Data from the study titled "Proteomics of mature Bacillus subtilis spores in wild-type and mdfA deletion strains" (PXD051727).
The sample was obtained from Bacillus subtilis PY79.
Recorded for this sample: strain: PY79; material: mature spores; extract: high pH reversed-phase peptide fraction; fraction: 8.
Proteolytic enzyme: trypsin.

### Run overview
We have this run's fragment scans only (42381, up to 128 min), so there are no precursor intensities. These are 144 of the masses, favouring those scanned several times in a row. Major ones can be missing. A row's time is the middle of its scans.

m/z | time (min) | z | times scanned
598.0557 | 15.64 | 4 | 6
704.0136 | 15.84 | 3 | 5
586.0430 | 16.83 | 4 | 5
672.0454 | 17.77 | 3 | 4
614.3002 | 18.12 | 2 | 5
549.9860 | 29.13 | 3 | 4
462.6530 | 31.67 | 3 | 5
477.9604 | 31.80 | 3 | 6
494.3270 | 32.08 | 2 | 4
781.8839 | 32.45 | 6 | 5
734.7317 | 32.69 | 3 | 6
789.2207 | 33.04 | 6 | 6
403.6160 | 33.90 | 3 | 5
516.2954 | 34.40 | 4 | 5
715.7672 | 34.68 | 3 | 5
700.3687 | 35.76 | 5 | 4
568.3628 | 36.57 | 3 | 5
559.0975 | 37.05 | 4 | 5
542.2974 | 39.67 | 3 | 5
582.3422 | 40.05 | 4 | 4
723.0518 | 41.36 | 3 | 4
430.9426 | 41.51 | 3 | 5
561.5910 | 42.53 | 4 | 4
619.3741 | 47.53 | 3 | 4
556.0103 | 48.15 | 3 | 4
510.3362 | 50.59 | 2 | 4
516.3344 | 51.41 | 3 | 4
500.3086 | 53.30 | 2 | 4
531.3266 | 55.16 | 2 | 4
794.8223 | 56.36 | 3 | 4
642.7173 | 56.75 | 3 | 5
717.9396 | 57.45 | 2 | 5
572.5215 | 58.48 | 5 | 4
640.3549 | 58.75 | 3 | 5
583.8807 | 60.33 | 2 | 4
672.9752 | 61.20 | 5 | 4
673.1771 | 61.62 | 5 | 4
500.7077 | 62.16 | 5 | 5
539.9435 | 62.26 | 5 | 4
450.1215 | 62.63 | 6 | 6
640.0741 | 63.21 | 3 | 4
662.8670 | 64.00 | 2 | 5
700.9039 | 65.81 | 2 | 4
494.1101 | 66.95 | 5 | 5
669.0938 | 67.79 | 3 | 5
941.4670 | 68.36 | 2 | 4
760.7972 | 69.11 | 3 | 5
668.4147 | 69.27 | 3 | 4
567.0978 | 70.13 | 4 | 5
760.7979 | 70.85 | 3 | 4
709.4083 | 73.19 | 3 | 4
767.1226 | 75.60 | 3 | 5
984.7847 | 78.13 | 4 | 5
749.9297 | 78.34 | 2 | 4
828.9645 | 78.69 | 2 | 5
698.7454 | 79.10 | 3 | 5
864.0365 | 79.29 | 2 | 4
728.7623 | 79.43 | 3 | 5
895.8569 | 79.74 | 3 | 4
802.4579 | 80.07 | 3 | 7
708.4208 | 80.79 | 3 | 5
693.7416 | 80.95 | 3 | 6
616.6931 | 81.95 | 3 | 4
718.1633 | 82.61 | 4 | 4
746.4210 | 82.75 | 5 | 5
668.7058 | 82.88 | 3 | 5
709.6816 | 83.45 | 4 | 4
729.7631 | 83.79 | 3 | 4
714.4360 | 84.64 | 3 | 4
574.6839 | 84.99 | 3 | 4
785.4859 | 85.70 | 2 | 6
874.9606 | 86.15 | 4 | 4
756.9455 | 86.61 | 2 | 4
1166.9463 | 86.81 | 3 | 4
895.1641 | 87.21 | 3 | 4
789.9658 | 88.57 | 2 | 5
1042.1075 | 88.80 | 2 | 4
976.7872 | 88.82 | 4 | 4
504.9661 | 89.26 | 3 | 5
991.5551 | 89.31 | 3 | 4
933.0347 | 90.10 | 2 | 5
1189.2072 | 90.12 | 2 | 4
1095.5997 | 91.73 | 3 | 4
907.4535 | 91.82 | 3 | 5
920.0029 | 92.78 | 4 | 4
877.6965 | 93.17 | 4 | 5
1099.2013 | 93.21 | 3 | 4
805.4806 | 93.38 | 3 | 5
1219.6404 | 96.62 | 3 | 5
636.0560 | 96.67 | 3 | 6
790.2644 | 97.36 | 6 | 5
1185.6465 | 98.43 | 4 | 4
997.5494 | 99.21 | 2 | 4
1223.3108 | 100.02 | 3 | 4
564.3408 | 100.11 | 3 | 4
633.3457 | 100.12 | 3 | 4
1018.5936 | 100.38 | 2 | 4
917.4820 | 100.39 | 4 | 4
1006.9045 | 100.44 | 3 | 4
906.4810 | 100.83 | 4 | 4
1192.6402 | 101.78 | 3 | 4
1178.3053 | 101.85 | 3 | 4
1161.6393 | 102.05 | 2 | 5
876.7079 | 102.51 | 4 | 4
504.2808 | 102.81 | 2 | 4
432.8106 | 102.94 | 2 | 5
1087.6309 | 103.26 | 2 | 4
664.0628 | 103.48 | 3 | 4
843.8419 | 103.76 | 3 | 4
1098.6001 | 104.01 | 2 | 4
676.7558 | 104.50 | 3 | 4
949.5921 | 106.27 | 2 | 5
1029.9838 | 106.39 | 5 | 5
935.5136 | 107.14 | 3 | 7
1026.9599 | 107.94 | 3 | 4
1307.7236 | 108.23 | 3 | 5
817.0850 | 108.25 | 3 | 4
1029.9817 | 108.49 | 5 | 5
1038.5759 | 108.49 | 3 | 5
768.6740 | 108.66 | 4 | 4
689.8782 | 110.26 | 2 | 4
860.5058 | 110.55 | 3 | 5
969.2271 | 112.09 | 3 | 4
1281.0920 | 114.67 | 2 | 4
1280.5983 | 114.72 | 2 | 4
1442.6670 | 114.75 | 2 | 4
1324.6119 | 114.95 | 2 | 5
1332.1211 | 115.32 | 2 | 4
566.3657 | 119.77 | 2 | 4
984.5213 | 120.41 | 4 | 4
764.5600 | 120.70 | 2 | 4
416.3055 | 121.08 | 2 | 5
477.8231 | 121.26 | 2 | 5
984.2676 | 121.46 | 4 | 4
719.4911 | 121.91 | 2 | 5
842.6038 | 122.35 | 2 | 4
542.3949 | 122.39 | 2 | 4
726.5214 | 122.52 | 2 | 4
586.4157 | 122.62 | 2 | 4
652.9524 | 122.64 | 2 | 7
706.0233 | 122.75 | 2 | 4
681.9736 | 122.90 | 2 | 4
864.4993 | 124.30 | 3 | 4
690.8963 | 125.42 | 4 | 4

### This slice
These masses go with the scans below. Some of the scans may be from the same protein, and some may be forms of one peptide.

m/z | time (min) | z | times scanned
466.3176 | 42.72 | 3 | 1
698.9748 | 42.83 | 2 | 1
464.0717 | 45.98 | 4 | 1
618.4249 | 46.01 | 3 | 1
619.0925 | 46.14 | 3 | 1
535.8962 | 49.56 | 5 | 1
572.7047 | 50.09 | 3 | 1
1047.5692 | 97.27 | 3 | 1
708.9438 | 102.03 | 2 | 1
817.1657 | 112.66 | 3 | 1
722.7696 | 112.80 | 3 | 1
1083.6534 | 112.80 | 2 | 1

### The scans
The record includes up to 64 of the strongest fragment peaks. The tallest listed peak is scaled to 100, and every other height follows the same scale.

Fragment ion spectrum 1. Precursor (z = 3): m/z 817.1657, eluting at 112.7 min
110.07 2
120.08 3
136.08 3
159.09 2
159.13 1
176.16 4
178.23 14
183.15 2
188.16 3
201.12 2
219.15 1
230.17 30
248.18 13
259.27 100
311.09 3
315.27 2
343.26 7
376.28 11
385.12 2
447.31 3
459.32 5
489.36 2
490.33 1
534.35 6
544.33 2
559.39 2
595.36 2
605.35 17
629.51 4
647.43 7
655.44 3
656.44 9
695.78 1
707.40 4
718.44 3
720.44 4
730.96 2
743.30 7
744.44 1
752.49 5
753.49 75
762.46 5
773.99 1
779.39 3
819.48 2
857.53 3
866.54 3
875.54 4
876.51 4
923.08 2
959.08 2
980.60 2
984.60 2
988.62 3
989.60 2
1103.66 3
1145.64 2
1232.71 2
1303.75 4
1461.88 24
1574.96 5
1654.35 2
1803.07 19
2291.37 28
Candidate sequences:
1) [TMT6plex]-LFDITGLK[TMT6plex]DIIDISAK[TMT6plex] (99%)
Source protein: Anti-sigma-B factor antagonist (rsbV, P17903)
Ion assignments: 120.08 F immonium, 230.17 intact tag, 343.26 b1, 376.28 y1, 447.31 y2, 490.33 b2, 534.35 y3, 605.35 b3, 647.43 y4, 718.44 b4, 730.96 y9^2+, 744.44 y5-18, 762.46 y5, 819.48 b5, 857.53 y6-18, 866.54 y12^2+, 875.54 y6, 876.51 b6, 923.08 y13^2+, 980.60 y14^2+, 988.62 y7, 1103.66 y8, 1461.88 b9, 1574.96 b10, 1803.07 b12

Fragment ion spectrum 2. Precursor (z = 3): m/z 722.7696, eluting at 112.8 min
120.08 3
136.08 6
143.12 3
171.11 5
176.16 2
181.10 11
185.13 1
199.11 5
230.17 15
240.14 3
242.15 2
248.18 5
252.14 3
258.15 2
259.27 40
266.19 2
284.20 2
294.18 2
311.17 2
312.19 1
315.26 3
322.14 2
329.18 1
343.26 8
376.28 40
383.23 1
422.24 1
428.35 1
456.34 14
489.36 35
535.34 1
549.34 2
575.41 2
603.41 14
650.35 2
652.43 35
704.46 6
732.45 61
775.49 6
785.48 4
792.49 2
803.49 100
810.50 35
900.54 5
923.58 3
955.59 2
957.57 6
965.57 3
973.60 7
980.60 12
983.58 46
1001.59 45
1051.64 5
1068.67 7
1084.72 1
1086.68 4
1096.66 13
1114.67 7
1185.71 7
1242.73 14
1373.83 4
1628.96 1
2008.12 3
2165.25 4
Candidate sequences:
1) [TMT6plex]-LLFEAPTIAGISAYLK[TMT6plex] isolated at M+1 (99%)
Source protein: Surfactin synthase subunit 3 (srfAC, Q08787)
Ion assignments: 120.08 F immonium, 136.08 Y immonium, 143.12 int GI-28, 171.11 int GI, 181.10 int PT-18, 185.13 int IA, 199.11 int PT, 230.17 intact tag, 240.14 int GIS-18, 242.15 int IAG, 258.15 int GIS, 294.18 int PTI-18, 312.19 int PTI, 315.26 a1, 322.14 int SAY, 329.18 int AGIS, 343.26 b1, 376.28 y1, 383.23 int APTI, 428.35 a2, 456.34 b2, 489.36 y2, 575.41 a3, 603.41 b3, 652.43 y3, 704.46 a4, 732.45 b4, 775.49 a5, 785.48 b5-18, 792.49 y5-18, 803.49 b5, 810.50 y5, 900.54 b6, 923.58 y6, 973.60 a7, 980.60 y7, 983.58 b7-18, 1001.59 b7, 1051.64 y8, 1086.68 a8, 1096.66 b8-18, 1114.67 b8, 1185.71 b9, 1242.73 b10

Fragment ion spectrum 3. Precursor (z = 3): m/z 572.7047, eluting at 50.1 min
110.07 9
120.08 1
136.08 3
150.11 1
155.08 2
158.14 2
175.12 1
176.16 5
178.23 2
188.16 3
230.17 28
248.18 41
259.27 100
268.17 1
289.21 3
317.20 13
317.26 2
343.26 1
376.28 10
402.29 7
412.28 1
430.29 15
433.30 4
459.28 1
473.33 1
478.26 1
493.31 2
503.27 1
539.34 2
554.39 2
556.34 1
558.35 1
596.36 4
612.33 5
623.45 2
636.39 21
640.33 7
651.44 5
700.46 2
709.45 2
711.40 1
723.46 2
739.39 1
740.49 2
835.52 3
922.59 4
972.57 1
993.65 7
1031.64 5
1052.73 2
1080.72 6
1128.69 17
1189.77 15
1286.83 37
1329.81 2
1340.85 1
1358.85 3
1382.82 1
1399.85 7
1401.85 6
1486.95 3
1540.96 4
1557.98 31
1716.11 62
Candidate sequences:
1) [TMT6plex]-SLPPVK[TMT6plex]PYK[TMT6plex] (99%)
Source protein: Surfactin synthase subunit 3 (srfAC, Q08787)
Ion assignments: 136.08 Y immonium, 230.17 intact tag, 289.21 a1, 317.20 b1, 376.28 y1, 402.29 a2, 412.28 b2-18, 430.29 b2, 539.34 y2, 554.39 int PVK[TMT6plex], 636.39 y3, 651.44 int PPVK[TMT6plex], 700.46 y8^2+, 723.46 b5, 993.65 y4, 1052.73 a6, 1080.72 b6, 1189.77 y6, 1286.83 y7, 1340.85 b8, 1716.11 precursor

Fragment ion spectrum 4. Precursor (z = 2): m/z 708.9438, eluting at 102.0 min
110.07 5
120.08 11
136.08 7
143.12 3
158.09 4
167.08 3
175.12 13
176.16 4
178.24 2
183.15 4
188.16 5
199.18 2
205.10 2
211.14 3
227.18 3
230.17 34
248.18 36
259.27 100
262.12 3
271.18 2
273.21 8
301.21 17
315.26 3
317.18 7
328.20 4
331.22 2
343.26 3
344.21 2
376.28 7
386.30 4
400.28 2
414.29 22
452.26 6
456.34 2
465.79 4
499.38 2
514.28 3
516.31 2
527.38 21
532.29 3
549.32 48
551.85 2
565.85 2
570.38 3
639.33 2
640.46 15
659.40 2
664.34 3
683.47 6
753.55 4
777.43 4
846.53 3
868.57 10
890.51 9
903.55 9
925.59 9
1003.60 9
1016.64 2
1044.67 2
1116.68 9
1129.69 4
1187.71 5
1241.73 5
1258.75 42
Candidate sequences:
1) [TMT6plex]-ALRIM[Oxidation]GPGK[TMT6plex] (55%)
2) [TMT6plex]-ALIRM[Oxidation]GPGK[TMT6plex] (35%)
Source protein: Surfactin synthase subunit 3 (srfAC, Q08787), if the peptide is right
Ion assignments, taking the likeliest candidate: 230.17 intact tag, 273.21 a1, 301.21 b1, 376.28 y1, 386.30 a2, 414.29 b2, 1003.60 y7, 1116.68 y8

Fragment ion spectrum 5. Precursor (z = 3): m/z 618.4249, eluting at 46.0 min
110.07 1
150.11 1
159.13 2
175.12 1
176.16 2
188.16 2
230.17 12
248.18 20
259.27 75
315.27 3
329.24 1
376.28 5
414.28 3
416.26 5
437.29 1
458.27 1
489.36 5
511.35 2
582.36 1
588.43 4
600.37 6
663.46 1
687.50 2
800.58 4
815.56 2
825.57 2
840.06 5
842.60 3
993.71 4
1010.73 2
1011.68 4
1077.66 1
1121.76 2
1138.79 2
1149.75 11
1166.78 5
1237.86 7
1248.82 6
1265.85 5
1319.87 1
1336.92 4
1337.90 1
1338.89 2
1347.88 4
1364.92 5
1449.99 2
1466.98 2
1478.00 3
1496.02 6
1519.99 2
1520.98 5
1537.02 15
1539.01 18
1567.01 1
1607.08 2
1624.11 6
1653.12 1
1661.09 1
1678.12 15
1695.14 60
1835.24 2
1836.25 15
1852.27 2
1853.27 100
Candidate sequences:
1) [TMT6plex]-VK[TMT6plex]RPVQVVLK[TMT6plex] (90%)
Source protein: Surfactin synthase subunit 3 (srfAC, Q08787)
Ion assignments: 230.17 intact tag, 329.24 b1, 376.28 y1, 489.36 y2, 511.35 b5-17^2+, 588.43 y3, 687.50 y4, 815.56 y5, 825.57 b3-17, 842.60 b3, 1011.68 y7, 1138.79 a6, 1149.75 b6-17, 1166.78 b6, 1237.86 a7, 1248.82 b7-17, 1265.85 b7, 1336.92 a8, 1347.88 b8-17, 1364.92 b8, 1478.00 b9, 1853.27 precursor

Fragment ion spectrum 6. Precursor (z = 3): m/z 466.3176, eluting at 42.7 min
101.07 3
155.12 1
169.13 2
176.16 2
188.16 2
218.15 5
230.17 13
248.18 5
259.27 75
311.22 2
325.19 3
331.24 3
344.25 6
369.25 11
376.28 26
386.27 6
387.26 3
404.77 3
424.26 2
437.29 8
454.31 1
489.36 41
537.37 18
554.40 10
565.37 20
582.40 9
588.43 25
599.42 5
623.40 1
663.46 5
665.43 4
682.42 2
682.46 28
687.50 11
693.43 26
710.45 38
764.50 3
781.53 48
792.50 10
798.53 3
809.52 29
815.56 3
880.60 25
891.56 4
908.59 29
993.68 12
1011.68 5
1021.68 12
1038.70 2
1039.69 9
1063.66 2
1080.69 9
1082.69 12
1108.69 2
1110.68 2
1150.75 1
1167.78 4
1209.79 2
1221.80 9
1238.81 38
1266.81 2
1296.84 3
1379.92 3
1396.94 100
Compared with scan 5, this peptide measures about 456.32 Da lighter. Shared peaks include scan 5's y1, y2, y3, y4, y5 and y7. Shifted by that mass: that scan's b3 to 386.27 (b1 here), b6 to 710.45 (b4 here), b7 to 809.52 (b5 here), b8 to 908.59 (b6 here), b9 to 1021.68 (b7 here).
Candidate sequences:
1) [TMT6plex]-RPVQVVLK[TMT6plex] (99%)
Source protein: Surfactin synthase subunit 3 (srfAC, Q08787)
Ion assignments: 101.07 Q immonium, 230.17 intact tag, 325.19 int PVQ, 344.25 y4^2+, 376.28 y1, 386.27 b1, 424.26 int PVQV, 489.36 y2, 554.40 a3, 565.37 b3-17, 582.40 b3, 588.43 y3, 682.46 a4, 687.50 y4, 693.43 b4-17, 710.45 b4, 781.53 a5, 792.50 b5-17, 798.53 y5-17, 809.52 b5, 815.56 y5, 880.60 a6, 891.56 b6-17, 908.59 b6, 993.68 a7, 1011.68 y7, 1021.68 b7, 1396.94 precursor

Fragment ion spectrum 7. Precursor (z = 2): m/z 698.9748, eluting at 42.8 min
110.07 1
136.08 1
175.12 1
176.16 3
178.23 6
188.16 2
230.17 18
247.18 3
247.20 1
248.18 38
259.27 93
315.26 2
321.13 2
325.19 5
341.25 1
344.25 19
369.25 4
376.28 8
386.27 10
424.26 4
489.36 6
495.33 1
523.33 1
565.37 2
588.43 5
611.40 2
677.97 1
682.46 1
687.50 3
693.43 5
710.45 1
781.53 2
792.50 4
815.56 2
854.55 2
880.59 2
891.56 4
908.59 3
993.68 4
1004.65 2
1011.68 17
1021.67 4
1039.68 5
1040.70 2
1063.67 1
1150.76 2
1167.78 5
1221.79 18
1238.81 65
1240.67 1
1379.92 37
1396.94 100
The same neutral mass as scan 6, in a different charge state and at about the same time. Shared peaks include scan 6's b7, y1, y2, y3, y4, y4^2+, y5 and y7.
Candidate sequences:
1) [TMT6plex]-RPVQVVLK[TMT6plex] (99%)
Source protein: Surfactin synthase subunit 3 (srfAC, Q08787)
Ion assignments: 230.17 intact tag, 344.25 y4^2+, 376.28 y1, 386.27 b1, 489.36 y2, 565.37 b3-17, 588.43 y3, 682.46 a4, 687.50 y4, 693.43 b4-17, 710.45 b4, 792.50 b5-17, 815.56 y5, 880.59 a6, 891.56 b6-17, 908.59 b6, 993.68 a7, 1004.65 b7-17, 1011.68 y7, 1021.67 b7, 1396.94 precursor

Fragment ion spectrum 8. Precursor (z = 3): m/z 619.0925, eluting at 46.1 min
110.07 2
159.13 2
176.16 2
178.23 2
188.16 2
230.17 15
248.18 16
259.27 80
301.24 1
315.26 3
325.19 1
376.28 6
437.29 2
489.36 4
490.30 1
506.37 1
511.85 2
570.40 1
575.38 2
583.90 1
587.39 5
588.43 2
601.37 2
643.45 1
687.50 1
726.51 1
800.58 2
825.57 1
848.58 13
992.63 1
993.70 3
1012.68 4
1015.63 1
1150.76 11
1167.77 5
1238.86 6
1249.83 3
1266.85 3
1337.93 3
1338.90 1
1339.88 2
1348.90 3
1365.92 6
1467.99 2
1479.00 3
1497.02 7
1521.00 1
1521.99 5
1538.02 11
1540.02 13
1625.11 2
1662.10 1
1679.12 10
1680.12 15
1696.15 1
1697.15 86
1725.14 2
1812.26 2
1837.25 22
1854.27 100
Candidate sequences:
1) [TMT6plex]-VK[TMT6plex]RPVQVVLK[TMT6plex] isolated at M+2 (50%)
2) [TMT6plex]-VK[TMT6plex]RPVQ[Deamidated]VVLK[TMT6plex] isolated at M+1 (25%)
Source protein: Surfactin synthase subunit 3 (srfAC, Q08787), if the peptide is right
Ion assignments, taking the likeliest candidate: 230.17 intact tag, 301.24 a1, 376.28 y1, 489.36 y2, 575.38 b6-17^2+, 583.90 b6^2+, 588.43 y3, 687.50 y4, 825.57 b3-17, 1150.76 y8-17, 1167.77 y8

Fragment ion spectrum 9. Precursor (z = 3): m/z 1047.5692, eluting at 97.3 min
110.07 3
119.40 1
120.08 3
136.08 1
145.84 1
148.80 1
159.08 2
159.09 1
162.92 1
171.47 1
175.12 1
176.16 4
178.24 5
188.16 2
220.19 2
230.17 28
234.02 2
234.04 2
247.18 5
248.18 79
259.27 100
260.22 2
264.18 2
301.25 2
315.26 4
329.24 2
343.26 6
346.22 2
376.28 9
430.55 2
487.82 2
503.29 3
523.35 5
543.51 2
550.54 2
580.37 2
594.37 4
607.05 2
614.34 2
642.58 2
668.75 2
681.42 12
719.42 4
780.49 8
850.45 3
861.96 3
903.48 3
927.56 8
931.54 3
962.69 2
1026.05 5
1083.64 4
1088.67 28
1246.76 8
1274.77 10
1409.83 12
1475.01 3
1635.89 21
Candidate sequences:
1) [TMT6plex]-IC[Carbamidomethyl]LK[TMT6plex]DVSYM[Oxidation]DSTGLGVFVGTFK[TMT6plex] (98%)
Source protein: Anti-sigma-B factor antagonist (rsbV, P17903)
Ion assignments: 120.08 F immonium, 136.08 Y immonium, 230.17 intact tag, 315.26 a1, 343.26 b1, 376.28 y1, 503.29 b2, 523.35 y2, 594.37 b6^2+, 681.42 y4, 719.42 b8^2+, 780.49 y5, 850.45 b10^2+, 927.56 y6, 1083.64 y8, 1088.67 b5, 1246.76 a7, 1274.77 b7, 1635.89 b10-64

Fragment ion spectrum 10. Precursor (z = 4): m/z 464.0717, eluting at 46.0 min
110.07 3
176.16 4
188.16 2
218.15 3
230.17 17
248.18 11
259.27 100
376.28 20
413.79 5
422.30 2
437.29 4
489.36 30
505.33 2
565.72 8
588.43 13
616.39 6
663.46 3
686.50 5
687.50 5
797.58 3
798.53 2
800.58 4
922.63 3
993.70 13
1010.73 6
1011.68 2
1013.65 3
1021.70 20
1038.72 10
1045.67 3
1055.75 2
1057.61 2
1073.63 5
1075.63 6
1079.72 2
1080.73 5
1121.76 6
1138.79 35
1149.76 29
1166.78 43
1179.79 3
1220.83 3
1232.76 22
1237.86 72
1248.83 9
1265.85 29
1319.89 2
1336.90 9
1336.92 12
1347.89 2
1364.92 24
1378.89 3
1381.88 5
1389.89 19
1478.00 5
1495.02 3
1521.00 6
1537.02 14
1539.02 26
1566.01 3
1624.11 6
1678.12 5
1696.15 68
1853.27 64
Same neutral mass as scan 5, at another charge and at about the same time. The peaks in common include scan 5's b7, b8, b9, y1, y2, y3, y4 and y7.
Candidate sequences:
1) [TMT6plex]-VK[TMT6plex]RPVQVVLK[TMT6plex] (99%)
Source protein: Surfactin synthase subunit 3 (srfAC, Q08787)
Ion assignments: 230.17 intact tag, 376.28 y1, 489.36 y2, 588.43 y3, 686.50 b2, 687.50 y4, 798.53 y5-17, 922.63 b4-17, 1010.73 a5, 1011.68 y7, 1021.70 b5-17, 1038.72 b5, 1138.79 a6, 1149.76 b6-17, 1166.78 b6, 1237.86 a7, 1248.83 b7-17, 1265.85 b7, 1336.92 a8, 1347.89 b8-17, 1364.92 b8, 1478.00 b9, 1853.27 precursor

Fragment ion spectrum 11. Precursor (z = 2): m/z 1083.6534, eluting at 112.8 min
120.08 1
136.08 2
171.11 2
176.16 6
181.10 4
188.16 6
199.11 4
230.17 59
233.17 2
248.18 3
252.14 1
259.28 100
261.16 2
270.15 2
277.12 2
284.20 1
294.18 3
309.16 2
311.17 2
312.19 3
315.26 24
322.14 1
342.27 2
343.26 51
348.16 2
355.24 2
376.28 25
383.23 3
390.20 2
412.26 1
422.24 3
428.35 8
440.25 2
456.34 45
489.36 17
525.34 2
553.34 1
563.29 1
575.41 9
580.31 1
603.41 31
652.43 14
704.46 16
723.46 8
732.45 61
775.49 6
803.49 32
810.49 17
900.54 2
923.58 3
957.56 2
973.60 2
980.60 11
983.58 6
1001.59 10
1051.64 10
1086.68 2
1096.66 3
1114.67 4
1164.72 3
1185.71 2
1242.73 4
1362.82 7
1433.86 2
Candidate sequences:
1) [TMT6plex]-LLFEAPTIAGISAYLK[TMT6plex] isolated at M+1 (99%)
Source protein: Surfactin synthase subunit 3 (srfAC, Q08787)
Ion assignments: 120.08 F immonium, 136.08 Y immonium, 171.11 int GI, 181.10 int PT-18, 199.11 int PT, 230.17 intact tag, 233.17 int LF-28, 252.14 int APT-18, 261.16 int LF, 270.15 int APT, 277.12 int FE, 294.18 int PTI-18, 312.19 int PTI, 315.26 a1, 322.14 int SAY, 343.26 b1, 348.16 int FEA, 355.24 int IAGI, 376.28 y1, 383.23 int APTI, 390.20 int LFE, 428.35 a2, 440.25 int PTIAG, 456.34 b2, 489.36 y2, 553.34 int PTIAGI, 575.41 a3, 603.41 b3, 652.43 y3, 704.46 a4, 723.46 y4, 732.45 b4, 775.49 a5, 803.49 b5, 810.49 y5, 900.54 b6, 923.58 y6, 973.60 a7, 980.60 y7, 983.58 b7-18, 1001.59 b7, 1051.64 y8, 1086.68 a8, 1096.66 b8-18, 1114.67 b8, 1164.72 y9, 1185.71 b9, 1242.73 b10, 1362.82 y11, 1433.86 y12

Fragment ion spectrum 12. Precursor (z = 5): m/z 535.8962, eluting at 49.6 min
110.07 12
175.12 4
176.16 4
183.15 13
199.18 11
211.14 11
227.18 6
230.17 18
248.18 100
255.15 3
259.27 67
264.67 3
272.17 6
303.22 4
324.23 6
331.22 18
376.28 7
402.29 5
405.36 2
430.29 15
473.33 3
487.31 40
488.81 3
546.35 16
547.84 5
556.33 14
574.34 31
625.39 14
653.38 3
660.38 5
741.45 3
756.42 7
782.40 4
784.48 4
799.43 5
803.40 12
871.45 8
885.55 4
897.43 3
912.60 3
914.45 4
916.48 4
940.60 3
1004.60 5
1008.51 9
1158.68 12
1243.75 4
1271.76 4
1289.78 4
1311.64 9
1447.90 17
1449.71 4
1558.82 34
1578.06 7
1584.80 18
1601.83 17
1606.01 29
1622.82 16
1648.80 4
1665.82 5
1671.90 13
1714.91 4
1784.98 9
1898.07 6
Candidate sequences: not identified

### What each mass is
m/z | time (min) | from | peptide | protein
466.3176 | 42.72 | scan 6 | [TMT6plex]-RPVQVVLK[TMT6plex] | srfAC
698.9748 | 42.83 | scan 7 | [TMT6plex]-RPVQVVLK[TMT6plex] | srfAC
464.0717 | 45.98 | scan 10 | [TMT6plex]-VK[TMT6plex]RPVQVVLK[TMT6plex] | srfAC
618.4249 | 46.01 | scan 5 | [TMT6plex]-VK[TMT6plex]RPVQVVLK[TMT6plex] | srfAC
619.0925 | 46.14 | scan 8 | [TMT6plex]-VK[TMT6plex]RPVQVVLK[TMT6plex] isolated at M+2 (uncertain) | srfAC, if the peptide is right
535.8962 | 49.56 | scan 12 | no label | -
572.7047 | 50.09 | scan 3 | [TMT6plex]-SLPPVK[TMT6plex]PYK[TMT6plex] | srfAC
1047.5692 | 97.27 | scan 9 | [TMT6plex]-IC[Carbamidomethyl]LK[TMT6plex]DVSYM[Oxidation]DSTGLGVFVGTFK[TMT6plex] | rsbV
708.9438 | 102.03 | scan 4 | [TMT6plex]-ALRIM[Oxidation]GPGK[TMT6plex] (uncertain) | srfAC, if the peptide is right
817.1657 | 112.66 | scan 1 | [TMT6plex]-LFDITGLK[TMT6plex]DIIDISAK[TMT6plex] | rsbV
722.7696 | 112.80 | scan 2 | [TMT6plex]-LLFEAPTIAGISAYLK[TMT6plex] isolated at M+1 | srfAC
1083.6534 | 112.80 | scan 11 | [TMT6plex]-LLFEAPTIAGISAYLK[TMT6plex] isolated at M+1 | srfAC

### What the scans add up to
- Scans 1 and 9: 2 peptides of Anti-sigma-B factor antagonist (rsbV, P17903). These scans cover residues 46-67 and 88-103 of its 109 residues.
- Scans 2, 3, 5, 6, 7, 10 and 11: 4 peptides of Surfactin synthase subunit 3 (srfAC, Q08787). These scans cover residues 75-84, 176-184 and 1025-1040 of its 1275 residues. Scans 4 and 8 may belong here too.